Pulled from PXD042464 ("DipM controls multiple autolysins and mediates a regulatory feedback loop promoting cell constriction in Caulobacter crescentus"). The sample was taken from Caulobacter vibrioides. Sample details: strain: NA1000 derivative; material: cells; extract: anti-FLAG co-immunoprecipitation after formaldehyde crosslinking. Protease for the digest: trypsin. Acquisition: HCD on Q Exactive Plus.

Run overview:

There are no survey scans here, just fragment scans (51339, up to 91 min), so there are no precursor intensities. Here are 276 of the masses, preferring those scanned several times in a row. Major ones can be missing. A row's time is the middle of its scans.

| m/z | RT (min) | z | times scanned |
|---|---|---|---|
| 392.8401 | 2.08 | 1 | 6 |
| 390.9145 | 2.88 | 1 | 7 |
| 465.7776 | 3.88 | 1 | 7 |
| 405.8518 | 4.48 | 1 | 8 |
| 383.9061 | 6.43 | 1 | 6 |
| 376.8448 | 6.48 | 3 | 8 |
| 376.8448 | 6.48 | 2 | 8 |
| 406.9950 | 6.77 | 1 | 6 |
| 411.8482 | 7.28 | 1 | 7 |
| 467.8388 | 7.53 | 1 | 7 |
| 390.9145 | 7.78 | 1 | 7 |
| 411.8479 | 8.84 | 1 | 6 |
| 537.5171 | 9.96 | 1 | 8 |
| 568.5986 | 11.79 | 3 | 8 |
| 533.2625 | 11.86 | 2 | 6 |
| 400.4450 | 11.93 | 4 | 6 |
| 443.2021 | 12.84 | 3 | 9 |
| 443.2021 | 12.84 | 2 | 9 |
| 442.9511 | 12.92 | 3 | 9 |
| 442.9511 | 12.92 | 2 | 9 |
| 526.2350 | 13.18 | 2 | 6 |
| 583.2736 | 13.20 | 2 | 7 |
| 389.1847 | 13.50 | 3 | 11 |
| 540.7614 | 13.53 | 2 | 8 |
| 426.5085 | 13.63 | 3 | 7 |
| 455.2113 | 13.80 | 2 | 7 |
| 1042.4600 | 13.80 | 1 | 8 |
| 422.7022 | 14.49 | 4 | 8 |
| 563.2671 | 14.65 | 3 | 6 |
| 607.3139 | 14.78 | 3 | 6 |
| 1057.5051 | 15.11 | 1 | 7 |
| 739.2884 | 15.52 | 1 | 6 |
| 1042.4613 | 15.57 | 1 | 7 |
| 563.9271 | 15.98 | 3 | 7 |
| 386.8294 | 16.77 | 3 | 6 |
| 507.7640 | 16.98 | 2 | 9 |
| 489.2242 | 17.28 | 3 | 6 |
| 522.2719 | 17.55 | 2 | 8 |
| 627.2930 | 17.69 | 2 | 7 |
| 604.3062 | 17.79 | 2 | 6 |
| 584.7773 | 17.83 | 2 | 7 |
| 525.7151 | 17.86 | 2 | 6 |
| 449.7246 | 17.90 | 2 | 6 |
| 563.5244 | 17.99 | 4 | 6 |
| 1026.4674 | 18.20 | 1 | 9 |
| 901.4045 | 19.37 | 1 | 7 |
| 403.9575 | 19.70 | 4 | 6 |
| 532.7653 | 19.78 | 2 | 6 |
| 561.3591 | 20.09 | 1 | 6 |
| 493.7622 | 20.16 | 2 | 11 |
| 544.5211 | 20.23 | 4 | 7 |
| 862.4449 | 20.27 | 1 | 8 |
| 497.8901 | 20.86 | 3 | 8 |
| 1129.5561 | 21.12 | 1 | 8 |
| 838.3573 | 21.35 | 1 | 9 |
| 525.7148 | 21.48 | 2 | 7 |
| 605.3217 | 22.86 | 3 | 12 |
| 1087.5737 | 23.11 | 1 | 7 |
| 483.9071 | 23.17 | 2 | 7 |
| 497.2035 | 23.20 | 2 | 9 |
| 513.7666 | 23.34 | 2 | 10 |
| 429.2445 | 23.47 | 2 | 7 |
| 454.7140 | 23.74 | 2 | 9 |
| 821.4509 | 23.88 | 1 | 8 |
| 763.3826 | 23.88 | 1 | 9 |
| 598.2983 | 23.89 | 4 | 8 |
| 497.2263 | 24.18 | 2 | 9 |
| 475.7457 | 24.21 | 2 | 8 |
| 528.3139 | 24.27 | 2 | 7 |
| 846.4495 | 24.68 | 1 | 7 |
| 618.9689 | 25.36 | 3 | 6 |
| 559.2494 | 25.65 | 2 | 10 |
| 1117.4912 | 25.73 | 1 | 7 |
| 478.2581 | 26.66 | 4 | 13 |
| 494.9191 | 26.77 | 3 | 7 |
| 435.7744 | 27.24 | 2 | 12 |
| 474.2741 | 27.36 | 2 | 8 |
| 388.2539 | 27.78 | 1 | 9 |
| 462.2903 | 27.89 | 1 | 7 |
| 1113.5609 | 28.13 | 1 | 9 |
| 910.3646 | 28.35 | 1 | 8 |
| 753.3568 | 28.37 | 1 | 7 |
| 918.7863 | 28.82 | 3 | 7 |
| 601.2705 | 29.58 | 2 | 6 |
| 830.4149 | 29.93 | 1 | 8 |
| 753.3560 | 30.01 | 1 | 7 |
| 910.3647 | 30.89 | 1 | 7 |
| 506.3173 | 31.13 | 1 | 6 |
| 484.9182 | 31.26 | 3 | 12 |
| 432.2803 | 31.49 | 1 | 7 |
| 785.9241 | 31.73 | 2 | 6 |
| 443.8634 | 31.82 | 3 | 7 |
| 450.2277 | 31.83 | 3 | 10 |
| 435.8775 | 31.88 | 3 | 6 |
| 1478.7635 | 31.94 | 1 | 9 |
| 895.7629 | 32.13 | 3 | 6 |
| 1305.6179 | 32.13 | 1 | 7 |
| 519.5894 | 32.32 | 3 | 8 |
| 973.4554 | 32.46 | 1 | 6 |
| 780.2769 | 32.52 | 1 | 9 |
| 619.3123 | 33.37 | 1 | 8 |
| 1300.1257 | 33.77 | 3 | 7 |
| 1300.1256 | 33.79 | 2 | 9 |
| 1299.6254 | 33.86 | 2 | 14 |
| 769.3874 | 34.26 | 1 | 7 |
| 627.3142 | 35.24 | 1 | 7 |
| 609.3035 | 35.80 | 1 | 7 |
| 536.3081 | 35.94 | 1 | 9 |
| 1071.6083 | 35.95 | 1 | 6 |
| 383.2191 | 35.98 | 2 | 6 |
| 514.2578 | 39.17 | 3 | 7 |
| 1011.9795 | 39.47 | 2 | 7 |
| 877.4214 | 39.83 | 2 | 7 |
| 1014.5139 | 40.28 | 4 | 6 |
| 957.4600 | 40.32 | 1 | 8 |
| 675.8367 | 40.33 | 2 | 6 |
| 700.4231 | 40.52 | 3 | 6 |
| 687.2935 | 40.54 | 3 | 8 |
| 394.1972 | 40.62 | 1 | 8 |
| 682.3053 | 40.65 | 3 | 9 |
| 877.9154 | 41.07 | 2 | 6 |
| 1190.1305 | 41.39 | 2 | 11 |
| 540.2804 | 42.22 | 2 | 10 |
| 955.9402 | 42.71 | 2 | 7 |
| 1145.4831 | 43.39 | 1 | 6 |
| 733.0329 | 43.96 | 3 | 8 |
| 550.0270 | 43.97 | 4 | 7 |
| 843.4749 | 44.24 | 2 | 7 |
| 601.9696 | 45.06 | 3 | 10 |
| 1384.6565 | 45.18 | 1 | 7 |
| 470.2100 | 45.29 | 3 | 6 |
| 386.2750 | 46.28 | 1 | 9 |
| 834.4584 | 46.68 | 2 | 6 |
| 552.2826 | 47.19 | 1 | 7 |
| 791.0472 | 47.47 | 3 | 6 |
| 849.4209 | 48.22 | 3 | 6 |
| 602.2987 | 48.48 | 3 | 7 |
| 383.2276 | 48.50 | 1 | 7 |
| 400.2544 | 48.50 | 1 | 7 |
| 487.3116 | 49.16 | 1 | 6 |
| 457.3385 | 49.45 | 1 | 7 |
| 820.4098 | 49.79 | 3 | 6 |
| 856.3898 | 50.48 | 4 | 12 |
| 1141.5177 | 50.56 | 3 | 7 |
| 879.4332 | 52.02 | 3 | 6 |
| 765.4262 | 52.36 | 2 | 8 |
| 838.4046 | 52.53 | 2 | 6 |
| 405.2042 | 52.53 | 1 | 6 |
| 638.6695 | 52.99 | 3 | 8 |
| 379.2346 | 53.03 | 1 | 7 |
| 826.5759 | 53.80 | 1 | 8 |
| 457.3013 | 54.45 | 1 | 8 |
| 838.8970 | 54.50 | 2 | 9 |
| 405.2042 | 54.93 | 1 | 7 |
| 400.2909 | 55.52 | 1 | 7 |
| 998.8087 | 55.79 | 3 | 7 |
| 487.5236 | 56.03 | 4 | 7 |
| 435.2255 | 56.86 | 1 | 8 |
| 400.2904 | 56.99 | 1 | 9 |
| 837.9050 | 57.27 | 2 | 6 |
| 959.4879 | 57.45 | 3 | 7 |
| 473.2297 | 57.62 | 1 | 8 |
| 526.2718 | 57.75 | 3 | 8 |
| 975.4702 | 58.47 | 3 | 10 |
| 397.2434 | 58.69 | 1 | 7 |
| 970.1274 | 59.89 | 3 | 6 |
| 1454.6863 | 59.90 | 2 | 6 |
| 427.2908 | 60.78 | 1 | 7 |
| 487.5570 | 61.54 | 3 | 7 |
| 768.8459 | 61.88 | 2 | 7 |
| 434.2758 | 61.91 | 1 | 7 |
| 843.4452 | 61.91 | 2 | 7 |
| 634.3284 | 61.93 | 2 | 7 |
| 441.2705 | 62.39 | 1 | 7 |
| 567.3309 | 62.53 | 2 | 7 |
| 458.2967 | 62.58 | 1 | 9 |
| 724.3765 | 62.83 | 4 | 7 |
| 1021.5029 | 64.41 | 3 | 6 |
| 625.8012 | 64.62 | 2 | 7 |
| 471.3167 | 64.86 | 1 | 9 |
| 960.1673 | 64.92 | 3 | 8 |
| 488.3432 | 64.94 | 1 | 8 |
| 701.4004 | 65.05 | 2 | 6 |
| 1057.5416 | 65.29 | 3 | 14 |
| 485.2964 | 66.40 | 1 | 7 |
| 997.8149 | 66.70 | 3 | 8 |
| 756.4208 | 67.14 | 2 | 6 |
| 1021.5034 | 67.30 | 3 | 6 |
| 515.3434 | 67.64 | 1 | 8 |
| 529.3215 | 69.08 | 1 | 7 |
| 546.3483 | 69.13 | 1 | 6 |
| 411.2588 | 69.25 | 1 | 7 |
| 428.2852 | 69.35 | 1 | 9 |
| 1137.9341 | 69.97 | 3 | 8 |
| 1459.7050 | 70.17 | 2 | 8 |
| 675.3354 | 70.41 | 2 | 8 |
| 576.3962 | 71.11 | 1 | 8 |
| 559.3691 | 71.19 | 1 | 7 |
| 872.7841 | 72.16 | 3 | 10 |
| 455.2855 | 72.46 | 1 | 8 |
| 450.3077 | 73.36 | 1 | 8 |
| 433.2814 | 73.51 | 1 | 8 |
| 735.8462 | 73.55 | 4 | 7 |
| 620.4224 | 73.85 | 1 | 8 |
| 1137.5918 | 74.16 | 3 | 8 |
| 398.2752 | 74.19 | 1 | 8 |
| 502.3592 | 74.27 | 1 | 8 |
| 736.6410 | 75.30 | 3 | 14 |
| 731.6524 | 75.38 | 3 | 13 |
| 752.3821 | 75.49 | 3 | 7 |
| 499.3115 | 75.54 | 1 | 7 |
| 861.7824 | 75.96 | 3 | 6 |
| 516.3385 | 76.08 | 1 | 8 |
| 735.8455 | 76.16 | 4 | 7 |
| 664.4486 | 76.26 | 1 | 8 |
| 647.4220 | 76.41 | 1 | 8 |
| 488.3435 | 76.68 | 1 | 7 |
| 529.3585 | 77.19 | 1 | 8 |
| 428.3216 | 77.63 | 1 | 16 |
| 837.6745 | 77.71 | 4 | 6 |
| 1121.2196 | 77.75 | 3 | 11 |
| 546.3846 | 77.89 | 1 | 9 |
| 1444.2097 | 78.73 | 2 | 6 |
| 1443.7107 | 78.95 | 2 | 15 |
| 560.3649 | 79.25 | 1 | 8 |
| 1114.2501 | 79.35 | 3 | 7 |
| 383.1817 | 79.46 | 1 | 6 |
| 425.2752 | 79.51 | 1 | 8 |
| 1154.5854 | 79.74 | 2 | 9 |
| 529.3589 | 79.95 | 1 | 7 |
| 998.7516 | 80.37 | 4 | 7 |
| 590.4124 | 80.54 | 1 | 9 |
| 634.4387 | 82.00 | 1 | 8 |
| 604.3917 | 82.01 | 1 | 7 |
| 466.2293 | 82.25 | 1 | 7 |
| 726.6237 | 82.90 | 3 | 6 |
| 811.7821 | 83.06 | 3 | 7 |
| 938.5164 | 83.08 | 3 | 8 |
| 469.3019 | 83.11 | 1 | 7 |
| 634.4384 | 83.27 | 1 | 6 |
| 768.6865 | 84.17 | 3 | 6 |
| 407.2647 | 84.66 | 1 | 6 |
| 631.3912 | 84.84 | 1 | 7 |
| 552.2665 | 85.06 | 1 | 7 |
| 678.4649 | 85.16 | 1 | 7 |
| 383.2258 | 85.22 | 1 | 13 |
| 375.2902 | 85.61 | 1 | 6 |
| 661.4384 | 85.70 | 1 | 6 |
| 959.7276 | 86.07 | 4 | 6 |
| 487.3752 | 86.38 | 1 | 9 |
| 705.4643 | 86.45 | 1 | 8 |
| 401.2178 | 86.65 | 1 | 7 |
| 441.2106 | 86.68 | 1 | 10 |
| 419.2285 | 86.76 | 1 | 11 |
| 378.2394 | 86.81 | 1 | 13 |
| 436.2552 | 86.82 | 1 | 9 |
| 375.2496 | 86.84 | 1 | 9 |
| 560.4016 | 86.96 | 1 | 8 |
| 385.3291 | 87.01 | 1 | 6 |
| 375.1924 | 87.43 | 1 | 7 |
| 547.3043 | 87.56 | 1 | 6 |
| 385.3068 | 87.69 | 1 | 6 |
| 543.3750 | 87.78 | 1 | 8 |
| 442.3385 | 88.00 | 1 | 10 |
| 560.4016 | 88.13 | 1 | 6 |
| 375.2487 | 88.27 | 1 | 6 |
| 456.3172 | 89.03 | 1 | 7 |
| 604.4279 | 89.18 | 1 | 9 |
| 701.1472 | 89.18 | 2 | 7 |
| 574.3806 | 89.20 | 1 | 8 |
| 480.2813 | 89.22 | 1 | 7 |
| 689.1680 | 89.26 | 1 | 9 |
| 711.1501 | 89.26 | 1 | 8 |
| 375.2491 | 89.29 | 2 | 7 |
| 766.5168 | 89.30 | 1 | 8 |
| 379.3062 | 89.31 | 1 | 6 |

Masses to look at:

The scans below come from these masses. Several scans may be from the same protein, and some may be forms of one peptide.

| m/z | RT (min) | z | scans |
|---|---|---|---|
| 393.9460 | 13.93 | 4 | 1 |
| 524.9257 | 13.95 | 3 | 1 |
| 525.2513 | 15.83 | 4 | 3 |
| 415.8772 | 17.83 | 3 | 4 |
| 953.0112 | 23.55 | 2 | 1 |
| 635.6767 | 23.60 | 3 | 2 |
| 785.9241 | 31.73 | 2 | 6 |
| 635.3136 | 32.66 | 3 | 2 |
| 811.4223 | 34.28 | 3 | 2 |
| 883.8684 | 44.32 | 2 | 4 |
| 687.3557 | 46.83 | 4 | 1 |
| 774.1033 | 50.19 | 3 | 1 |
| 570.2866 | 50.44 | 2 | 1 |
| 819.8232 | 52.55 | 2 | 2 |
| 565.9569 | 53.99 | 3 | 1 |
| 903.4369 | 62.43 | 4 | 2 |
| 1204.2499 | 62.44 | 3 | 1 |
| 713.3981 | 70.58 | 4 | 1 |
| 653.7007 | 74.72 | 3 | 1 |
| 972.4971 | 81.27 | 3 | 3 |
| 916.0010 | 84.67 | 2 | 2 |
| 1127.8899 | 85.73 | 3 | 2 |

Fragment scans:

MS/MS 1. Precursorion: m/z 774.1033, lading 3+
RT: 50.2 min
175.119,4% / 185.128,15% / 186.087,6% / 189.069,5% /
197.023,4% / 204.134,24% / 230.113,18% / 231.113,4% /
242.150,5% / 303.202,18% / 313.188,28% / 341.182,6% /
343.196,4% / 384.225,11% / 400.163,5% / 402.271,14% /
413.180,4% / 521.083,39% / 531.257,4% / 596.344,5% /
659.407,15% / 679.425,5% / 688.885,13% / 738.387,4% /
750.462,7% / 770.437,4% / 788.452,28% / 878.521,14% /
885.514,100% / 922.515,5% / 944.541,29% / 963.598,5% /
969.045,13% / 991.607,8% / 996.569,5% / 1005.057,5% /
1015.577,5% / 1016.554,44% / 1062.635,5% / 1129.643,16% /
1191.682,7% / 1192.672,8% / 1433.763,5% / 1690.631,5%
Marked peaks: 204.134 (y2+ +GK); 303.202 (y3+ +V); 402.271 (y4+ +V); 659.407 (y7+ +GSI); 788.452 (y8+ +E); 944.541 (y10+ +GV); 1015.577 (y11+ +A); 969.045 (y19++); 185.128 (b2+ +AL); 313.188 (b3+ +Q); 384.225 (b4+ +A); 750.462 (b7+ +PIR); 878.521 (b8+ +Q); 991.607 (b9+ +I); 1062.635 (b10+ +A); 1191.682 (b11+ +E); 596.344 (b11++); 688.885 (b13++ +NA); 770.437 (y8-H2O+); 186.087 (internal-NA); 242.150 (internal-LQ); 679.425 (internal-PIRQIA)
Sequence: ALQAPIRQIAENAGVEGSIVVGK, 99%
Protein: Chaperonin GroEL (groEL, B8H163)

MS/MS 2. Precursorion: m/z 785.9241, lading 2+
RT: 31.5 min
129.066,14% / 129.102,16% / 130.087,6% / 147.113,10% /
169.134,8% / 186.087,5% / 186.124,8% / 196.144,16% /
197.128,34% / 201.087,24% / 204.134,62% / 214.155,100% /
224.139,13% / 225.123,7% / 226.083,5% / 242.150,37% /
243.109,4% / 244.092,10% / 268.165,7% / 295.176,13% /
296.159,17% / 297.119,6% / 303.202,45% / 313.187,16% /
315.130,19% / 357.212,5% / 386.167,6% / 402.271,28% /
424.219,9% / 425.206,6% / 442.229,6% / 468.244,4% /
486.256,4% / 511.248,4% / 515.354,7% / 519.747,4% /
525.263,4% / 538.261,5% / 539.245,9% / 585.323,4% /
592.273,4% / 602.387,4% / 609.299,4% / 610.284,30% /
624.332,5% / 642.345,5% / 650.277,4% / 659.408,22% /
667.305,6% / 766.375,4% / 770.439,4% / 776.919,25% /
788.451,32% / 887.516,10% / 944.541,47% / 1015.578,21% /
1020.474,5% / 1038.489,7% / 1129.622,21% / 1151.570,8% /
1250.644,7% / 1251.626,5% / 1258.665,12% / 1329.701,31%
Compared with scan 1, this peptide measures about 749.45 Da lighter. Shared peaks include that scan's y2+, y3+, y4+, y7+, y8+, y10+ and y11+. Moved by the same mass: scan 1's b9+ to 242.150 (b2+ here), b10+ to 313.187 (b3+ here), b11+ to 442.229 (b4+ here).
Marked peaks: 147.113 (y1+ +K); 204.134 (y2+ +G); 303.202 (y3+ +V); 402.271 (y4+ +V); 515.354 (y5+ +I); 602.387 (y6+ +S); 659.408 (y7+ +G); 788.451 (y8+ +E); 887.516 (y9+ +V); 944.541 (y10+ +G); 1015.578 (y11+ +A); 1129.622 (y12+ +N); 1258.665 (y13+ +E); 1329.701 (y14+ +A); 242.150 (b2+ +QI); 313.187 (b3+ +A); 442.229 (b4+ +E); 129.102 (y1-H2O+); 130.087 (y1-NH3+); 186.124 (y2-H2O+); 770.439 (y8-H2O+); 224.139 (b2-H2O+); 225.123 (b2-NH3+); 295.176 (b3-H2O+); 296.159 (b3-NH3+); 424.219 (b4-H2O+); 425.206 (b4-NH3+); 538.261 (b5-H2O+); 539.245 (b5-NH3+); 609.299 (b6-H2O+); 610.284 (b6-NH3+); 667.305 (b7-NH3+); 766.375 (b8-NH3+); 1038.489 (b11-H2O+); 1151.570 (b12-H2O+); 1250.644 (b13-H2O+); 1251.626 (b13-NH3+); 214.155 (a2+); 776.919 (parent-H2O++); 129.066 (internal-AG); 186.087 (internal-NA); 201.087 (internal-AE); 226.083 (internal-EN-H2O); 243.109 (internal-NAG); 244.092 (internal-EN); 297.119 (internal-AEN-H2O); 315.130 (internal-AEN); 357.212 (internal-GSIV); 386.167 (internal-AENA)
Sequence: QIAENAGVEGSIVVGK, 99%
Protein: Chaperonin GroEL (groEL, B8H163)

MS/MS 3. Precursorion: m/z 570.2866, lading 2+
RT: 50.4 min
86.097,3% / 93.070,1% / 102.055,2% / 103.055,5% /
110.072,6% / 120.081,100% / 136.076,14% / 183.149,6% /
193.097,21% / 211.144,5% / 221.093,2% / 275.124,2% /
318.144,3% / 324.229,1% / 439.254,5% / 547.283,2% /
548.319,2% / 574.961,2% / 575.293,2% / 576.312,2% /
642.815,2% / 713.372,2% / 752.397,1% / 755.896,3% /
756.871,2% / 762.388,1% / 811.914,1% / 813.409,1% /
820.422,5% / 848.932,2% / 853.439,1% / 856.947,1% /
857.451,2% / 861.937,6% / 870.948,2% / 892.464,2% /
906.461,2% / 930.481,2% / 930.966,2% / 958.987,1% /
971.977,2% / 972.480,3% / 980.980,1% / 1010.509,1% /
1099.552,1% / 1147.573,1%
Marked peaks: no ion series assigned
Sequence: not identified

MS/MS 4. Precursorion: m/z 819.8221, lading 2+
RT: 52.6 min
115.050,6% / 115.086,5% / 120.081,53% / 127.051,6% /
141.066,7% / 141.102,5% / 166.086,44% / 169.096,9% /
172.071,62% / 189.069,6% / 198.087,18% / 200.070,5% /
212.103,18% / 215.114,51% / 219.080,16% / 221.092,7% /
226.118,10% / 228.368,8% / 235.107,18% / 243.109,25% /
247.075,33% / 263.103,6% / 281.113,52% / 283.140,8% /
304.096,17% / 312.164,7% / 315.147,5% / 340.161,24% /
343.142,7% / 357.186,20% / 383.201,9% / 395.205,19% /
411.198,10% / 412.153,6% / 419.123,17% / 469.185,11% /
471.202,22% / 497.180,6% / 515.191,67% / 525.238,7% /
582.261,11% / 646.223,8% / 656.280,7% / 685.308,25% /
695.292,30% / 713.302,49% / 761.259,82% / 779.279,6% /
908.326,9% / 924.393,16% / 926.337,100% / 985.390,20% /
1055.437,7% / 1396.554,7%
Marked peaks: 166.086 (y1+ +F); 281.113 (y2+ +D); 412.153 (y3+ +M); 926.337 (y9+); 115.050 (b2+ +GG); 172.071 (b3+ +G); 243.109 (b4+ +A); 340.161 (b5+ +P); 411.198 (b6+ +A); 525.238 (b8+ +GG); 582.261 (b9+ +G); 713.302 (b10+ +M); 924.393 (b13+ +PGG); 1055.437 (b14+ +M); 263.103 (y2-H2O+); 908.326 (y9-H2O+); 695.292 (b10-H2O+); 215.114 (a4+); 312.164 (a5+); 383.201 (a6+); 685.308 (a10+); 141.102 (internal-AP-CO); 169.096 (internal-AP); 189.069 (internal-GM); 212.103 (internal-PGG); 219.080 (internal-DM-CO); 226.118 (internal-GAP); 247.075 (internal-DM); 283.140 (internal-GGAP); 304.096 (internal-MGD); 343.142 (internal-GGMP); 419.123 (internal-GDMD); 471.202 (internal-PAGGGM); 515.191 (internal-PGGMGD); 120.081 (imm F)
Sequence: GGGAPAGGGMPGGMGDMDF, 99%
Protein: Chaperonin GroEL (groEL, B8H163)

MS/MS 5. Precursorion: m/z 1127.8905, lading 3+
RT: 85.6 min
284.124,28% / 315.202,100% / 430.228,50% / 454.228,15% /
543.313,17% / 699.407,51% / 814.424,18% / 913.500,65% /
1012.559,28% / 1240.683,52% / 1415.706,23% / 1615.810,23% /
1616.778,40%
Marked peaks: 315.202 (y3+ +PAK); 430.228 (y4+ +D); 543.313 (y5+ +I); 699.407 (y7+ +GV); 814.424 (y8+ +D); 913.500 (y9+ +V); 1012.559 (y10+ +V); 1240.683 (y12+ +DL); 284.124 (internal-DPA)
Sequence: ILENDNSAFGFNAQTEQYVDLVVDGVIDPAK, 90%
Protein: Chaperonin GroEL (groEL, B8H163)

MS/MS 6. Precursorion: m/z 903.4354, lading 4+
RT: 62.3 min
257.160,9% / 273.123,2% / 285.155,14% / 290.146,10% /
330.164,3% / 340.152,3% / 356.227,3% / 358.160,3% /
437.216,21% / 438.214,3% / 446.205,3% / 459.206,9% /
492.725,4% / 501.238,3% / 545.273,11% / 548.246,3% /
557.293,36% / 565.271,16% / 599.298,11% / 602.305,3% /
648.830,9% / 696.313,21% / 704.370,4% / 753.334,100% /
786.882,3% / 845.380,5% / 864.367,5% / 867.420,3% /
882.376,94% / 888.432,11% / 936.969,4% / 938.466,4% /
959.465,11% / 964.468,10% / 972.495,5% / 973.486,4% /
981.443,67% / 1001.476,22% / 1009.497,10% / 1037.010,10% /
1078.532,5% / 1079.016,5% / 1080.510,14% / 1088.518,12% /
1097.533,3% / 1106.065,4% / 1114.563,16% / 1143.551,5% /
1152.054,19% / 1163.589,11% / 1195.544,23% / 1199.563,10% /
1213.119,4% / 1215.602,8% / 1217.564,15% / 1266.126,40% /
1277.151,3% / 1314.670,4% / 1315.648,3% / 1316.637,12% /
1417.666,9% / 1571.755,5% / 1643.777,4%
Marked peaks: 290.146 (y2+ +DR); 437.216 (y3+ +F); 565.271 (y4+ +Q); 696.313 (y5+ +M); 753.334 (y6+ +G); 882.376 (y7+ +E); 981.443 (y8+ +V); 1080.510 (y9+ +V); 1195.544 (y10+ +D); 446.205 (b4+); 545.273 (b5+ +V); 845.380 (b8+ +GNE); 1001.476 (b10+ +GV); 501.238 (b10++); 1114.563 (b11+ +I); 1215.602 (b12+ +T); 1314.670 (b13+ +V); 786.882 (b15++ +EE); 1643.777 (b16+ +A); 936.969 (b18++ +KT); 972.495 (b19++ +A); 1037.010 (b20++ +E); 1152.054 (b22++ +TE); 1266.126 (b24++ +LD); 1315.648 (b25++ +V); 273.123 (y2-NH3+); 548.246 (y4-NH3+); 864.367 (y7-H2O+); 492.725 (b10-NH3++); 1097.533 (b11-NH3+); 599.298 (b12-H2O++); 648.830 (b13-H2O++); 1078.532 (b21-H2O++); 1079.016 (b21-NH3++); 1143.551 (b22-NH3++); 330.164 (internal-TVE); 340.152 (internal-VEE-H2O); 358.160 (internal-VEE); 459.206 (internal-TVEE)
Sequence: AMDKVGNEGVITVEEAKTAETELDVVEGMQFDR, 99%
Protein: Chaperonin GroEL (groEL, B8H163)
Likely interfering peptide: GVGAVNGLLGEAVGKDYVAAYFPPESK (3+, m/z 903.47): 285.155 (b4+); 557.293 (y5+); 867.420 (y7+); 938.466 (y8+); 1009.497 (y9+)

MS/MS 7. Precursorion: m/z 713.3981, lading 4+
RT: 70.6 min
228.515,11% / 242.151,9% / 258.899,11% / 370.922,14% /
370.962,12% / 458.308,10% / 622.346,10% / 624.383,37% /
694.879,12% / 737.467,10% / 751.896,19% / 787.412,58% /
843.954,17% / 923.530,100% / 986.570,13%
Marked peaks: 458.308 (y4+); 986.570 (y9+); 751.896 (y15++); 787.412 (y16++ +A); 843.954 (y17++ +L); 624.383 (b6+); 737.467 (b7+ +L); 923.530 (b9+ +AD); 242.151 (internal-IQ)
Sequence: RTPGLVLADIQLADGSSGIDAVKDILGR, 90%
Protein: Anti-anti sigma factor/receiver protein PhyR (phyR, A0A0H3CBZ6)

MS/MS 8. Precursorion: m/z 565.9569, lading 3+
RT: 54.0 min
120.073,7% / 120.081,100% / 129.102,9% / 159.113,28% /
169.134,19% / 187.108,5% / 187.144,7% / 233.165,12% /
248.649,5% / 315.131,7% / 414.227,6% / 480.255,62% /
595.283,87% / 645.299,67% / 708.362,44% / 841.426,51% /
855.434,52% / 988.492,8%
Marked peaks: 480.255 (y4+); 595.283 (y5+ +D); 708.362 (y6+ +L); 855.434 (y7+ +F); 414.227 (b4+); 645.299 (b6+ +C(+57.02)A); 841.426 (b8+ +PV); 988.492 (b9+ +F); 120.081 (imm F)
Sequence: KLGDC(+57.02)APVFLDFTRG, 90%
Protein: tRNA (guanine-N(7)-)-methyltransferase (trmB, B8GX04)

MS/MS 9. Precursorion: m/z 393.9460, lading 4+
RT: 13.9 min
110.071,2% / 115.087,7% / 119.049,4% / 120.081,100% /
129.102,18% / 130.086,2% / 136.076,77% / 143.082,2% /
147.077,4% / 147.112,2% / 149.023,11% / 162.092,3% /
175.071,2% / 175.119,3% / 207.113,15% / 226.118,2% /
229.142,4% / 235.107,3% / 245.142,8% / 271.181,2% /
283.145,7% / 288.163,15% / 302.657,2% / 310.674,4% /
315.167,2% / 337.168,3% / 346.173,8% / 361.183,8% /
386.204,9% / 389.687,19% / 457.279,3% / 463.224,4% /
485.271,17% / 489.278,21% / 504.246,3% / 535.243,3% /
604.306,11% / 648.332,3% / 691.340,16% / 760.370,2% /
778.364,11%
Marked peaks: 147.112 (y1+ +K); 489.278 (y4+ +ARD); 245.142 (y4++); 604.306 (y5+ +D); 302.657 (y5++); 691.340 (y6+ +S); 346.173 (y6++); 778.364 (y7+ +S); 389.687 (y7++); 463.224 (y8++ +F); 143.082 (b2+ +AA); 271.181 (b3+ +K); 386.204 (b4+ +D); 485.271 (b5+ +V); 648.332 (b6+ +Y); 129.102 (y1-H2O+); 130.086 (y1-NH3+); 337.168 (y6-H2O++); 760.370 (y7-H2O+); 115.087 (a2+); 457.279 (a5+); 147.077 (internal-SS-CO); 175.071 (internal-SS); 207.113 (internal-FS-CO); 235.107 (internal-FS); 315.167 (internal-AKD); 120.081 (imm F); 136.076 (imm Y)
Sequence: AAKDVYFSSDARDK, 99%
Protein: Chaperonin GroEL (groEL, B8H163)

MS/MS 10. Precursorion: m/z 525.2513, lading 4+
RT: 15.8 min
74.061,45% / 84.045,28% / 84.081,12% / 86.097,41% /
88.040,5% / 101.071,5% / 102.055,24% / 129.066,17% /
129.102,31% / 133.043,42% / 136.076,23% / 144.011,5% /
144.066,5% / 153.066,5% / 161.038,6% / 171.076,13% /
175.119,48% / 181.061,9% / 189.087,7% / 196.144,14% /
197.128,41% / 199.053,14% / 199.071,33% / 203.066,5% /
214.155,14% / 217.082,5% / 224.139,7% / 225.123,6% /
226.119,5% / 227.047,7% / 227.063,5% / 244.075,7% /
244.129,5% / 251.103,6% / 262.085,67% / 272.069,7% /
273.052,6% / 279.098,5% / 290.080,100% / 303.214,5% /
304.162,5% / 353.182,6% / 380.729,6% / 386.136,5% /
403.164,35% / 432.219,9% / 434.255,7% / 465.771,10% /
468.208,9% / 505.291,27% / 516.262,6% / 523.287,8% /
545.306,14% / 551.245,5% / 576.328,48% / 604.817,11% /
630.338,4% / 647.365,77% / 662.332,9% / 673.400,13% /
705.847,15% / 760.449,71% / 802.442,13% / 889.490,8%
Marked peaks: 175.119 (y1+ +R); 304.162 (y2+ +E); 432.219 (y3+ +Q); 545.306 (y4+ +L); 673.400 (y5+ +K); 802.442 (y6+ +E); 465.771 (y7++ +K); 523.287 (y8++ +D); 604.817 (y9++ +Y); 662.332 (y10++ +D); 705.847 (y11++ +S); 224.139 (b2-H2O+); 225.123 (b2-NH3+); 353.182 (b3-H2O+); 468.208 (b4-H2O+); 101.071 (a1+); 214.155 (a2+); 74.061 (imm T); 84.045 (imm E-H2O); 84.081 (imm K-NH3); 86.097 (imm L/I); 88.040 (imm D); 102.055 (imm E); 136.076 (imm Y)
Sequence: QIEDTTSDYDKEKLQER, 90%
Protein: Chaperonin GroEL (groEL, B8H163)
Likely interfering peptide: C(+57.02)ELAAAMKR (2+, m/z 525.27): 290.080 (b2+); 303.214 (y2+); 403.164 (b3+); 434.255 (y3+); 505.291 (y4+); 576.328 (y5+); 647.365 (y6+); 760.449 (y7+); 889.490 (y8+)

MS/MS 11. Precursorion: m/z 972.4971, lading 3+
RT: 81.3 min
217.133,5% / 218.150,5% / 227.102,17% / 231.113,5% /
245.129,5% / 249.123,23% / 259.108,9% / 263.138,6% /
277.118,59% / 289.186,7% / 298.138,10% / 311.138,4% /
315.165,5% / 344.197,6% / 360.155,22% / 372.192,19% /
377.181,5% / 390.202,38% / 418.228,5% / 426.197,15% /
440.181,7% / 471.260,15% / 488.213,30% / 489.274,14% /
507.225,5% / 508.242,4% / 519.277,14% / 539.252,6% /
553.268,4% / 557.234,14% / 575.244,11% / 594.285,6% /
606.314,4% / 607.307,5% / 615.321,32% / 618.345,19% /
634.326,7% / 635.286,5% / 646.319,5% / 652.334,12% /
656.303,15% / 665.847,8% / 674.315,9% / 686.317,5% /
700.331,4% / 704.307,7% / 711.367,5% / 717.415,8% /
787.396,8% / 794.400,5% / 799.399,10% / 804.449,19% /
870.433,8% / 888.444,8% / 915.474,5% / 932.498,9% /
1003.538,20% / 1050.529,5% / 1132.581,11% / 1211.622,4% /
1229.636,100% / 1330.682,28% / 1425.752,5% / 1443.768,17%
Marked peaks: 218.150 (y2+ +AK); 289.186 (y3+ +A); 418.228 (y4+ +E); 519.277 (y5+ +T); 618.345 (y6+ +V); 717.415 (y7+ +V); 804.449 (y8+ +S); 932.498 (y9+ +Q); 1003.538 (y10+ +A); 1132.581 (y11+ +E); 1229.636 (y12+ +P); 615.321 (y12++); 1330.682 (y13+ +T); 665.847 (y13++); 1443.768 (y14+ +L); 277.118 (b2+ +EF); 390.202 (b3+ +I); 489.274 (b4+ +V); 652.334 (b5+ +Y); 799.399 (b6+ +F); 915.474 (y9-NH3+); 1211.622 (y12-H2O+); 606.314 (y12-H2O++); 1425.752 (y14-H2O+); 1050.529 (y20-NH3++); 259.108 (b2-H2O+); 372.192 (b3-H2O+); 471.260 (b4-H2O+); 634.326 (b5-H2O+); 249.123 (a2+); 217.133 (internal-FP-CO); 227.102 (internal-PE); 245.129 (internal-FP); 263.138 (internal-VY); 298.138 (internal-PEA); 311.138 (internal-YF); 315.165 (internal-QSV); 360.155 (internal-PFD); 426.197 (internal-PEAQ); 488.213 (internal-PFDQ); 507.225 (internal-FPFD); 575.244 (internal-PFDQS); 674.315 (internal-PFDQSV)
Sequence: EFIVYFPFDQSVLTPEAQSVVTEAAK, 99%
Protein: Outer membrane protein (CCNA_03609, A0A0H3CCM9)

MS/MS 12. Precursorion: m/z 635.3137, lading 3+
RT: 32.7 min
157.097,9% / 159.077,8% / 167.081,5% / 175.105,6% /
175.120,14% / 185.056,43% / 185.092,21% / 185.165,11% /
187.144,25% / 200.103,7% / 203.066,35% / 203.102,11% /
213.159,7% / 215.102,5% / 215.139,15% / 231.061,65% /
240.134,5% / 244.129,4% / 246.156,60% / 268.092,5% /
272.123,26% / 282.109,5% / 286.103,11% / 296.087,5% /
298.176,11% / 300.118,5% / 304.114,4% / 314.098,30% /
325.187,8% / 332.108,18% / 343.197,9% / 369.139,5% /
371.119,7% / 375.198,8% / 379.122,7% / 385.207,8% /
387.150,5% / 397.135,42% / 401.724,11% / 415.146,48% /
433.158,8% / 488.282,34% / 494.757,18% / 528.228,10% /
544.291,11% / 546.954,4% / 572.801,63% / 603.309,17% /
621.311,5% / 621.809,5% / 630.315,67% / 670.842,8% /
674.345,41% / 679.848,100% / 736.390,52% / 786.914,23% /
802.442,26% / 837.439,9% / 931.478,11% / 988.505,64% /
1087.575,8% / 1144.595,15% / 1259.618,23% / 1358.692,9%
Marked peaks: 175.120 (y1+ +R); 246.156 (y2+ +A); 375.198 (y3+ +E); 488.282 (y4+ +I); 603.309 (y5+ +D); 674.345 (y6+ +A); 802.442 (y7+ +K); 401.724 (y7++); 931.478 (y8+ +E); 988.505 (y9+ +G); 494.757 (y9++); 1087.575 (y10+ +V); 544.291 (y10++); 1144.595 (y11+ +G); 572.801 (y11++); 1259.618 (y12+ +D); 630.315 (y12++); 1358.692 (y13+ +V); 679.848 (y13++); 736.390 (y14++ +I); 786.914 (y15++ +T); 837.439 (y16++ +T); 231.061 (b2+ +DD); 332.108 (b3+ +T); 433.158 (b4+ +T); 621.311 (y12-H2O++); 670.842 (y13-H2O++); 314.098 (b3-H2O+); 415.146 (b4-H2O+); 528.228 (b5-H2O+); 203.066 (a2+); 304.114 (a3+); 157.097 (internal-GV); 185.092 (internal-TT-H2O); 185.165 (internal-IV-CO); 187.144 (internal-TI-CO); 203.102 (internal-TT); 213.159 (internal-IV); 215.102 (internal-VD); 215.139 (internal-TI); 272.123 (internal-VDG); 385.207 (internal-IVDG); 621.809 (y12-H2O++ isotope)
Sequence: DDTTIVDGVGEKADIEAR, 99%
Protein: Chaperonin GroEL (groEL, B8H163)

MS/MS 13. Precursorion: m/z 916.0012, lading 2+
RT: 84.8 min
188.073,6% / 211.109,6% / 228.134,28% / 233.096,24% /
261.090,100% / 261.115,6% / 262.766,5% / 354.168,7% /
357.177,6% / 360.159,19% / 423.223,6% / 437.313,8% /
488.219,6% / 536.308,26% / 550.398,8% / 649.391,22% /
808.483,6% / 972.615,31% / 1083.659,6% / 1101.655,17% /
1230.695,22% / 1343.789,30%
Marked peaks: 423.223 (y3+ +FEK); 536.308 (y4+ +L); 649.391 (y5+ +L); 972.615 (y8+ +PLI); 1101.655 (y9+ +E); 1230.695 (y10+ +E); 1343.789 (y11+ +L); 261.090 (b2+ +ME); 360.159 (b3+ +V); 488.219 (b4+ +Q); 1083.659 (y9-H2O+); 233.096 (a2+); 228.134 (internal-VQ); 357.177 (internal-EVQ); 437.313 (internal-PLIL); 550.398 (internal-PLILL)
Sequence: MEVQLEEPLILLFEK, 99%
Protein: Chaperonin GroEL (groEL, B8H163)

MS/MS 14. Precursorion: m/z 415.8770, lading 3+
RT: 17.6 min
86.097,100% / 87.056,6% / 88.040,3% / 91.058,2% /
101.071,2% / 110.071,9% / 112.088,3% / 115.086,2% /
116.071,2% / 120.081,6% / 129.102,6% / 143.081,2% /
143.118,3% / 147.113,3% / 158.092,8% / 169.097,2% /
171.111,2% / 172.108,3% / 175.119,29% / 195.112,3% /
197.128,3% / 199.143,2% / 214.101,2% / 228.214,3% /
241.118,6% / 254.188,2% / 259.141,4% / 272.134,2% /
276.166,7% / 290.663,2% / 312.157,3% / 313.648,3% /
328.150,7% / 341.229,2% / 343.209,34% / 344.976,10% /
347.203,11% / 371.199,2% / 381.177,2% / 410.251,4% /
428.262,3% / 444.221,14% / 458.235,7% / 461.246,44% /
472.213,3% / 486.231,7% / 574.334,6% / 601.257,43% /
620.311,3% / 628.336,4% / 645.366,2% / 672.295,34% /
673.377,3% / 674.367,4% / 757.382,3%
Marked peaks: 175.119 (y1+ +R); 276.166 (y2+ +T); 347.203 (y3+ +A); 461.246 (y4+ +N); 574.334 (y5+ +L); 645.366 (y6+ +A); 272.134 (b2+ +DR); 371.199 (b3+ +V); 486.231 (b4+ +D); 601.257 (b5+ +D); 672.295 (b6+ +A); 158.092 (y1-NH3+); 259.141 (y2-NH3+); 444.221 (y4-NH3+); 628.336 (y6-NH3+); 88.040 (a1+); 343.209 (a3+); 458.235 (a4+); 86.097 (imm L/I); 87.056 (imm N); 112.088 (imm R-NH3)
Sequence: DRVDDALNATR, 99%
Protein: Chaperonin GroEL (groEL, B8H163)

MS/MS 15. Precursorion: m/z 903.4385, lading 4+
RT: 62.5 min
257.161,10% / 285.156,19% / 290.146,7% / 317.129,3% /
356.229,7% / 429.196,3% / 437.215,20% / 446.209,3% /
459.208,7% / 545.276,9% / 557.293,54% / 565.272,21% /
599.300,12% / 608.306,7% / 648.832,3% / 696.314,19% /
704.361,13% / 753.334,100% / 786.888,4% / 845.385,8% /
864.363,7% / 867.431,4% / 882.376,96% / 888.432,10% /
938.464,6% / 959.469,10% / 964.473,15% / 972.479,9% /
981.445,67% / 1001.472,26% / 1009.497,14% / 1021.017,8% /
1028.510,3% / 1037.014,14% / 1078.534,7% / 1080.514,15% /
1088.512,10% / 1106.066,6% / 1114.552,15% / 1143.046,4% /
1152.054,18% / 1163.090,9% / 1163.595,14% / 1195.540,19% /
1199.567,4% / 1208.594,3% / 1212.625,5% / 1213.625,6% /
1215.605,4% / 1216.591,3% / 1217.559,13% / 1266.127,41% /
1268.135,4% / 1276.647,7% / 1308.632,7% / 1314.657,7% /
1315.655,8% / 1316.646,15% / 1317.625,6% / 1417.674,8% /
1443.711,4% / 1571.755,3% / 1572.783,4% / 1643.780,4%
The same precursor as scan 6 and at about the same time. Recurring here: scan 6's y3+, y4+, y5+, y6+, y7+, y8+, y9+ and y10+.
Marked peaks: 290.146 (y2+ +DR); 437.215 (y3+ +F); 565.272 (y4+ +Q); 696.314 (y5+ +M); 753.334 (y6+ +G); 882.376 (y7+ +E); 981.445 (y8+ +V); 1080.514 (y9+ +V); 1195.540 (y10+ +D); 1308.632 (y11+ +L); 446.209 (b4+); 545.276 (b5+ +V); 845.385 (b8+ +GNE); 1001.472 (b10+ +GV); 1114.552 (b11+ +I); 1215.605 (b12+ +T); 608.306 (b12++); 1314.657 (b13+ +V); 1443.711 (b14+ +E); 1572.783 (b15+ +E); 786.888 (b15++); 1643.780 (b16+ +A); 972.479 (b19++ +KTA); 1037.014 (b20++ +E); 1152.054 (b22++ +TE); 1208.594 (b23++ +L); 1266.127 (b24++ +D); 1315.655 (b25++ +V); 864.363 (y7-H2O+); 599.300 (b12-H2O++); 648.832 (b13-H2O++); 1028.510 (b20-NH3++); 1078.534 (b21-H2O++); 1143.046 (b22-H2O++); 317.129 (internal-GMQ); 429.196 (internal-VEEA); 459.208 (internal-TVEE)
Sequence: AMDKVGNEGVITVEEAKTAETELDVVEGMQFDR, 99%
Protein: Chaperonin GroEL (groEL, B8H163)
Likely interfering peptide: GVGAVNGLLGEAVGKDYVAAYFPPESK (3+, m/z 903.47): 285.156 (b4+); 557.293 (y5+); 704.361 (y6+); 867.431 (y7+); 938.464 (y8+); 1009.497 (y9+)

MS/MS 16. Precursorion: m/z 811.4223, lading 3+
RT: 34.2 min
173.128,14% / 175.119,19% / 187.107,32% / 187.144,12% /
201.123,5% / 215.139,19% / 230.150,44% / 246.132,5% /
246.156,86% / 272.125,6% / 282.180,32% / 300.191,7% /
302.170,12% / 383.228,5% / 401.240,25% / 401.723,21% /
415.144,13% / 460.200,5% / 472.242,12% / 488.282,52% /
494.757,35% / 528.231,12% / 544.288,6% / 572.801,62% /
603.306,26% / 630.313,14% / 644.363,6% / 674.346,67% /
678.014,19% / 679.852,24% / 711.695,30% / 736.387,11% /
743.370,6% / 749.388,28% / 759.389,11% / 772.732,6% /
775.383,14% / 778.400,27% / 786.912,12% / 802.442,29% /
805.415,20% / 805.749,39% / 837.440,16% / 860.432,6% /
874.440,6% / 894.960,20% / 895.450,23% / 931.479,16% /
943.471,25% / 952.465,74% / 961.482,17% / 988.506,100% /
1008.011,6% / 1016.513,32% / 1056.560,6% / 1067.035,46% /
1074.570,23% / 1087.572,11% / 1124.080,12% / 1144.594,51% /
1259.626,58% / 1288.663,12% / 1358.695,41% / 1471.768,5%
Compared with scan 12, the neutral mass is about 528.33 Da heavier. Recurring here: that scan's y11++, y12+, y12++, y13+, y13++, y14++, y15++ and y16++. Shifted by that mass: that scan's b2+ to 759.389 (b7+ here), b3+ to 860.432 (b8+ here), b4+ to 961.482 (b9+ here).
Marked peaks: 175.119 (y1+ +R); 246.156 (y2+ +A); 488.282 (y4+ +IE); 603.306 (y5+ +D); 674.346 (y6+ +A); 802.442 (y7+ +K); 401.723 (y7++); 931.479 (y8+ +E); 988.506 (y9+ +G); 494.757 (y9++); 1087.572 (y10+ +V); 544.288 (y10++); 1144.594 (y11+ +G); 572.801 (y11++); 1259.626 (y12+ +D); 630.313 (y12++); 1358.695 (y13+ +V); 679.852 (y13++); 1471.768 (y14+ +I); 736.387 (y14++); 786.912 (y15++ +T); 837.440 (y16++ +T); 894.960 (y17++ +D); 952.465 (y18++ +D); 1016.513 (y19++ +K); 1067.035 (y20++ +T); 711.695 (y20+++); 749.388 (y21+++ +I); 187.107 (b2+ +VS); 300.191 (b3+ +I); 401.240 (b4+ +T); 644.363 (b6+ +KD); 759.389 (b7+ +D); 860.432 (b8+ +T); 961.482 (b9+ +T); 1074.570 (b10+ +I); 1288.663 (b12+ +VD); 778.400 (y15-NH3++); 1008.011 (y19-NH3++); 282.180 (b3-H2O+); 383.228 (b4-H2O+); 943.471 (b9-H2O+); 472.242 (b9-H2O++); 1056.560 (b10-H2O+); 805.415 (parent-H2O+++); 805.749 (parent-NH3+++); 173.128 (internal-SI-CO); 187.144 (internal-IT-CO); 201.123 (internal-SI); 215.139 (internal-IT); 230.150 (internal-TK); 272.125 (internal-VDG); 302.170 (internal-SIT); 460.200 (internal-TKDD)
Sequence: VSITKDDTTIVDGVGEKADIEAR, 99%
Protein: Chaperonin GroEL (groEL, B8H163)

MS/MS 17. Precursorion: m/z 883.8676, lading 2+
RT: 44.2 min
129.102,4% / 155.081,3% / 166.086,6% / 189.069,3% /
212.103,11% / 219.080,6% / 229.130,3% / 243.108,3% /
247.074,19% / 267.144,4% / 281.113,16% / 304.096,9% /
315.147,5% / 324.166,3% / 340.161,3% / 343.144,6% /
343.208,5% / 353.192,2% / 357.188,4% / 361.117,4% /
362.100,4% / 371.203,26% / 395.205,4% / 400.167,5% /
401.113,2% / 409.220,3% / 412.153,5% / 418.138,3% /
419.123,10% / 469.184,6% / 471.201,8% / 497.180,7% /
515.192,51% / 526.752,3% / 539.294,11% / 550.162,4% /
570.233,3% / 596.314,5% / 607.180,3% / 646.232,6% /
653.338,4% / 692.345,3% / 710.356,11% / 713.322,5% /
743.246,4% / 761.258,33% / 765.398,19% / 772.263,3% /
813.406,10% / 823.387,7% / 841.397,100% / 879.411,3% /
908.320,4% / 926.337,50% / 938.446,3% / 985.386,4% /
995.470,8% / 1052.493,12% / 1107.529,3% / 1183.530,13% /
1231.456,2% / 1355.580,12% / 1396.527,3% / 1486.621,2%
Against scan 4, the neutral mass is about 128.09 Da heavier. Recurring here: scan 4's y1+, y2+, y3+ and y9+. Moved by the same mass: that scan's b4+ to 371.203 (b5+ here), b6+ to 539.294 (b7+ here), b8+ to 653.338 (b9+ here), b9+ to 710.356 (b10+ here), b10+ to 841.397 (b11+ here).
Marked peaks: 166.086 (y1+ +F); 281.113 (y2+ +D); 412.153 (y3+ +M); 772.263 (y7+); 926.337 (y9+ +PG); 1396.527 (y15+); 371.203 (b5+); 539.294 (b7+ +PA); 596.314 (b8+ +G); 653.338 (b9+ +G); 710.356 (b10+ +G); 841.397 (b11+ +M); 938.446 (b12+ +P); 995.470 (b13+ +G); 1052.493 (b14+ +G); 526.752 (b14++); 1183.530 (b15+ +M); 1355.580 (b17+ +GD); 1486.621 (b18+ +M); 908.320 (y9-H2O+); 353.192 (b5-H2O+); 692.345 (b10-H2O+); 823.387 (b11-H2O+); 343.208 (a5+); 813.406 (a11+); 155.081 (internal-PG); 189.069 (internal-GM); 212.103 (internal-PGG); 219.080 (internal-DM-CO); 243.108 (internal-GGGA); 247.074 (internal-DM); 304.096 (internal-MGD); 340.161 (internal-PAGGG); 343.144 (internal-GGMP); 361.117 (internal-GMGD); 362.100 (internal-DMD); 400.167 (internal-PGGMG); 419.123 (internal-GDMD); 471.201 (internal-PAGGGM); 515.192 (internal-PGGMGD)
Sequence: KGGGAPAGGGMPGGMGDMDF, 99%
Protein: Chaperonin GroEL (groEL, B8H163)

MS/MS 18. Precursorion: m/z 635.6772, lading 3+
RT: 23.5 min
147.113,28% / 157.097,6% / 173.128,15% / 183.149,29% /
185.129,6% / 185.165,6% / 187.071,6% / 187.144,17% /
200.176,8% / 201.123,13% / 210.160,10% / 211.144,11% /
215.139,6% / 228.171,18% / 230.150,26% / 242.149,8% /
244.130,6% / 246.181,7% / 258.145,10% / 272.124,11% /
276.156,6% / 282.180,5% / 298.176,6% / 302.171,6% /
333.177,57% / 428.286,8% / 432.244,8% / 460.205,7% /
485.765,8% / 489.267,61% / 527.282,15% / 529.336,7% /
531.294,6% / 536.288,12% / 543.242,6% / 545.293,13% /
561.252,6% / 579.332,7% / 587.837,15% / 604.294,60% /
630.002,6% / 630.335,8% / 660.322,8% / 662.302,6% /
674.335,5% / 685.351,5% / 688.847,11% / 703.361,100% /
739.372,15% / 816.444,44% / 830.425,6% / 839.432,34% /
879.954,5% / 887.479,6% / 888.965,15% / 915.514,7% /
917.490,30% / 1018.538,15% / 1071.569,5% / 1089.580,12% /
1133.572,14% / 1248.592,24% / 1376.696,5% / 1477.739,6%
Marked peaks: 147.113 (y1+ +K); 276.156 (y2+ +E); 333.177 (y3+ +G); 432.244 (y4+ +V); 489.267 (y5+ +G); 604.294 (y6+ +D); 703.361 (y7+ +V); 816.444 (y8+ +I); 917.490 (y9+ +T); 1018.538 (y10+ +T); 1133.572 (y11+ +D); 1248.592 (y12+ +D); 1376.696 (y13+ +K); 688.847 (y13++); 1477.739 (y14+ +T); 739.372 (y14++); 839.432 (y16++ +SI); 888.965 (y17++ +V); 228.171 (b2+ +KV); 428.286 (b4+ +SI); 529.336 (b5+ +T); 887.479 (b8+ +KDD); 1089.580 (b10+ +TT); 545.293 (b10++); 879.954 (b17++); 258.145 (y2-H2O+); 685.351 (y7-H2O+); 830.425 (y16-H2O++); 210.160 (b2-H2O+); 211.144 (b2-NH3+); 298.176 (b3-NH3+); 485.765 (b9-H2O++); 1071.569 (b10-H2O+); 536.288 (b10-H2O++); 200.176 (a2+); 630.002 (parent-NH3+++); 157.097 (internal-GV); 173.128 (internal-SI-CO); 187.071 (internal-GE); 187.144 (internal-IT-CO); 201.123 (internal-SI); 215.139 (internal-IT); 230.150 (internal-TK); 244.130 (internal-KD); 272.124 (internal-VDG); 302.171 (internal-SIT); 460.205 (internal-TKDD); 630.335 (parent-NH3+++ isotope)
Sequence: KVSITKDDTTIVDGVGEK, 99%
Protein: Chaperonin GroEL (groEL, B8H163)

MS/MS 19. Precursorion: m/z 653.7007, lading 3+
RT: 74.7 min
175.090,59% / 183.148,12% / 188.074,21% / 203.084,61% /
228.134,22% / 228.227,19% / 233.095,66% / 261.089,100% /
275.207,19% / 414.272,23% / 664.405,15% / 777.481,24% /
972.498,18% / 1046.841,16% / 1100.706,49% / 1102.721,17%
Compared with scan 13, the neutral mass is about 128.09 Da heavier. Shared peaks include scan 13's b2+. Moved by the same mass: that scan's y4+ to 664.405 (y5+ here), y5+ to 777.481 (y6+ here), y8+ to 1100.706 (y9+ here).
Marked peaks: 275.207 (y2+ +KK); 664.405 (y5+ +LFE); 777.481 (y6+ +L); 1100.706 (y9+ +PLI); 261.089 (b2+ +ME); 233.095 (a2+); 228.134 (internal-VQ)
Sequence: MEVQLEEPLILLFEKK, 90%
Protein: Chaperonin GroEL (groEL, B8H163)

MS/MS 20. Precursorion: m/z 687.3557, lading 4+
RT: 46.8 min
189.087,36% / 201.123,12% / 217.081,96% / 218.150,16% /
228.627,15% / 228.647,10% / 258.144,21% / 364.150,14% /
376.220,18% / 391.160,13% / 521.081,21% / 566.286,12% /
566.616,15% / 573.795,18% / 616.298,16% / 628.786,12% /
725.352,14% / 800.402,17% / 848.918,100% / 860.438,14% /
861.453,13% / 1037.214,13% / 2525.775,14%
Marked peaks: 218.150 (y2+ +AK); 860.438 (y17++); 201.123 (b2+ +VT); 616.298 (b6+); 800.402 (b8+ +IA)
Sequence: VTTNAEIAQVGTISANGDKEVGEMIAK, 60%
Protein: Chaperonin GroEL (groEL, B8H163), if the peptide is right

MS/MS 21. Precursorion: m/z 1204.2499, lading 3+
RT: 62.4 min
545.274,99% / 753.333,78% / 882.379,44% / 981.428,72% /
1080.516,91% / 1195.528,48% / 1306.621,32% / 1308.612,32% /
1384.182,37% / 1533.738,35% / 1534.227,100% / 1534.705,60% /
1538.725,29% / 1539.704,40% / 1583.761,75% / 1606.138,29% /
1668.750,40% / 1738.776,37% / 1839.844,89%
The same neutral mass as scan 15, in a different charge state and at about the same time. Recurring here: that scan's b5+, y6+, y7+, y8+, y9+, y10+ and y11+.
Marked peaks: 753.333 (y6+); 882.379 (y7+ +E); 981.428 (y8+ +V); 1080.516 (y9+ +V); 1195.528 (y10+ +D); 1308.612 (y11+ +L); 1538.725 (y13+ +TE); 1738.776 (y15+ +AE); 1839.844 (y16+ +T); 1533.738 (y28++); 545.274 (b5+); 1306.621 (b25-H2O++); 1534.227 (y28++ isotope)
Sequence: AMDKVGNEGVITVEEAKTAETELDVVEGMQFDR, 90%
Protein: Chaperonin GroEL (groEL, B8H163)

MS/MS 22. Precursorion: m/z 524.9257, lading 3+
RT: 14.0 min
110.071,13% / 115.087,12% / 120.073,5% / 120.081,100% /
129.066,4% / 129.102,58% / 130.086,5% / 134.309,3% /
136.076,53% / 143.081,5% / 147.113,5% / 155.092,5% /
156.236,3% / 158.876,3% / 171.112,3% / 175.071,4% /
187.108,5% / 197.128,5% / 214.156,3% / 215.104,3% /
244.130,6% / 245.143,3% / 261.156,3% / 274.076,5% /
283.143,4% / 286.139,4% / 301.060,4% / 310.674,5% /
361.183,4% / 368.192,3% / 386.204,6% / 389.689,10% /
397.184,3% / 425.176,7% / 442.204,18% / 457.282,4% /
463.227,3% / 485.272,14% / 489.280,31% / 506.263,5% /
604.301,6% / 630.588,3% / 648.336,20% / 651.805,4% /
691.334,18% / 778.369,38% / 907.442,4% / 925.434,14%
Same neutral mass as scan 9, in a different charge state and at about the same time. Recurring here: scan 9's y1+, y4+, y4++, y5+, y6+, y7+, y7++ and y8++.
Marked peaks: 147.113 (y1+ +K); 489.280 (y4+ +ARD); 245.143 (y4++); 604.301 (y5+ +D); 691.334 (y6+ +S); 778.369 (y7+ +S); 389.689 (y7++); 925.434 (y8+ +F); 463.227 (y8++); 651.805 (y11++ +DVY); 143.081 (b2+ +AA); 386.204 (b4+ +KD); 485.272 (b5+ +V); 648.336 (b6+ +Y); 129.102 (y1-H2O+); 130.086 (y1-NH3+); 244.130 (y2-H2O+); 368.192 (b4-H2O+); 115.087 (a2+); 175.071 (internal-SS); 187.108 (internal-DV-CO); 215.104 (internal-DV); 506.263 (internal-KDVY); 120.081 (imm F); 136.076 (imm Y)
Sequence: AAKDVYFSSDARDK, 99%
Protein: Chaperonin GroEL (groEL, B8H163)

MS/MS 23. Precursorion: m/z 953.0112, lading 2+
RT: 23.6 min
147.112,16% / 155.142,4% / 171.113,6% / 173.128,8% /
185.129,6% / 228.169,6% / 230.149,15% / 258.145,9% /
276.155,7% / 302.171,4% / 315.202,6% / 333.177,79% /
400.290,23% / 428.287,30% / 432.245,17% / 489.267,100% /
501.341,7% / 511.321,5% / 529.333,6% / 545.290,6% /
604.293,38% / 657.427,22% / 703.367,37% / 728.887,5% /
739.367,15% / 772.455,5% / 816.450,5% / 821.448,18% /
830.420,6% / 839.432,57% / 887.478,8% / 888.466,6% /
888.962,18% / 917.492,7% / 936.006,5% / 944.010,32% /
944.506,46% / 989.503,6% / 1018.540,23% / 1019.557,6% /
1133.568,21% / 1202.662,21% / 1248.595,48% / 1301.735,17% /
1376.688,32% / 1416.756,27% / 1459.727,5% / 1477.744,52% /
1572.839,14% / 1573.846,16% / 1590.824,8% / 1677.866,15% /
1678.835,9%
Same neutral mass as scan 18, in a different charge state and at about the same time. The peaks in common include that scan's y10+, y11+, y12+, y13+, y14+, y14++, y16++ and y17++.
Marked peaks: 147.112 (y1+ +K); 276.155 (y2+ +E); 333.177 (y3+ +G); 432.245 (y4+ +V); 489.267 (y5+ +G); 604.293 (y6+ +D); 703.367 (y7+ +V); 816.450 (y8+ +I); 917.492 (y9+ +T); 1018.540 (y10+ +T); 1133.568 (y11+ +D); 1248.595 (y12+ +D); 1376.688 (y13+ +K); 1477.744 (y14+ +T); 739.367 (y14++); 1590.824 (y15+ +I); 1677.866 (y16+ +S); 839.432 (y16++); 888.962 (y17++ +V); 228.169 (b2+ +KV); 315.202 (b3+ +S); 428.287 (b4+ +I); 529.333 (b5+ +T); 657.427 (b6+ +K); 772.455 (b7+ +D); 887.478 (b8+ +D); 545.290 (b10++ +TT); 1202.662 (b11+ +I); 1301.735 (b12+ +V); 1416.756 (b13+ +D); 1572.839 (b15+ +GV); 258.145 (y2-H2O+); 1459.727 (y14-H2O+); 830.420 (y16-H2O++); 511.321 (b5-H2O+); 728.887 (b14-NH3++); 400.290 (a4+); 501.341 (a5+); 944.010 (parent-H2O++); 944.506 (parent-NH3++); 230.149 (internal-TK); 302.171 (internal-SIT); 1573.846 (b15+ isotope)
Sequence: KVSITKDDTTIVDGVGEK, 99%
Protein: Chaperonin GroEL (groEL, B8H163)

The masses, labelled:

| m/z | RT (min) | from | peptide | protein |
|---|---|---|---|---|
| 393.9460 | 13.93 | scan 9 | AAKDVYFSSDARDK | groEL |
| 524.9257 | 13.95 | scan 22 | AAKDVYFSSDARDK | groEL |
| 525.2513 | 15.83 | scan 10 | QIEDTTSDYDKEKLQER | groEL |
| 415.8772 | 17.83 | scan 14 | DRVDDALNATR | groEL |
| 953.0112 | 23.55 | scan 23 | KVSITKDDTTIVDGVGEK | groEL |
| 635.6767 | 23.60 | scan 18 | KVSITKDDTTIVDGVGEK | groEL |
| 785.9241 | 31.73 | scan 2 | QIAENAGVEGSIVVGK | groEL |
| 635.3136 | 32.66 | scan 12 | DDTTIVDGVGEKADIEAR | groEL |
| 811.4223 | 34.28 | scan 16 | VSITKDDTTIVDGVGEKADIEAR | groEL |
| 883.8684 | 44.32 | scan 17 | KGGGAPAGGGMPGGMGDMDF | groEL |
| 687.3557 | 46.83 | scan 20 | VTTNAEIAQVGTISANGDKEVGEMIAK (uncertain) | groEL, if the peptide is right |
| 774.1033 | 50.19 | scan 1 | ALQAPIRQIAENAGVEGSIVVGK | groEL |
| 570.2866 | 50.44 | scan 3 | unknown | - |
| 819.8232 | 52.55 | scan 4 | GGGAPAGGGMPGGMGDMDF | groEL |
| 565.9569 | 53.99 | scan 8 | KLGDC(+57.02)APVFLDFTRG | trmB |
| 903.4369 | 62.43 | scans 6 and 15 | AMDKVGNEGVITVEEAKTAETELDVVEGMQFDR | groEL |
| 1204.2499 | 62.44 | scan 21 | AMDKVGNEGVITVEEAKTAETELDVVEGMQFDR | groEL |
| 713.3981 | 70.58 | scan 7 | RTPGLVLADIQLADGSSGIDAVKDILGR | phyR |
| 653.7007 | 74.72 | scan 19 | MEVQLEEPLILLFEKK | groEL |
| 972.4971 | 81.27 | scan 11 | EFIVYFPFDQSVLTPEAQSVVTEAAK | Outer membrane protein (A0A0H3CCM9) |
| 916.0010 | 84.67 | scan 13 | MEVQLEEPLILLFEK | groEL |
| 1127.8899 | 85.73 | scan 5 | ILENDNSAFGFNAQTEQYVDLVVDGVIDPAK | groEL |

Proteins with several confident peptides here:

- Scans 1, 2, 4, 5, 6, 9, 10, 12, 13, 14, 15, 16, 17, 18, 19, 21, 22 and 23: 14 peptides of Chaperonin GroEL (groEL, B8H163). These scans cover residues 2-15, 165-197, 211-226, 322-345, 352-368, 394-404, 446-499 and 528-547 of its 547 residues. Scan 20 may belong here too.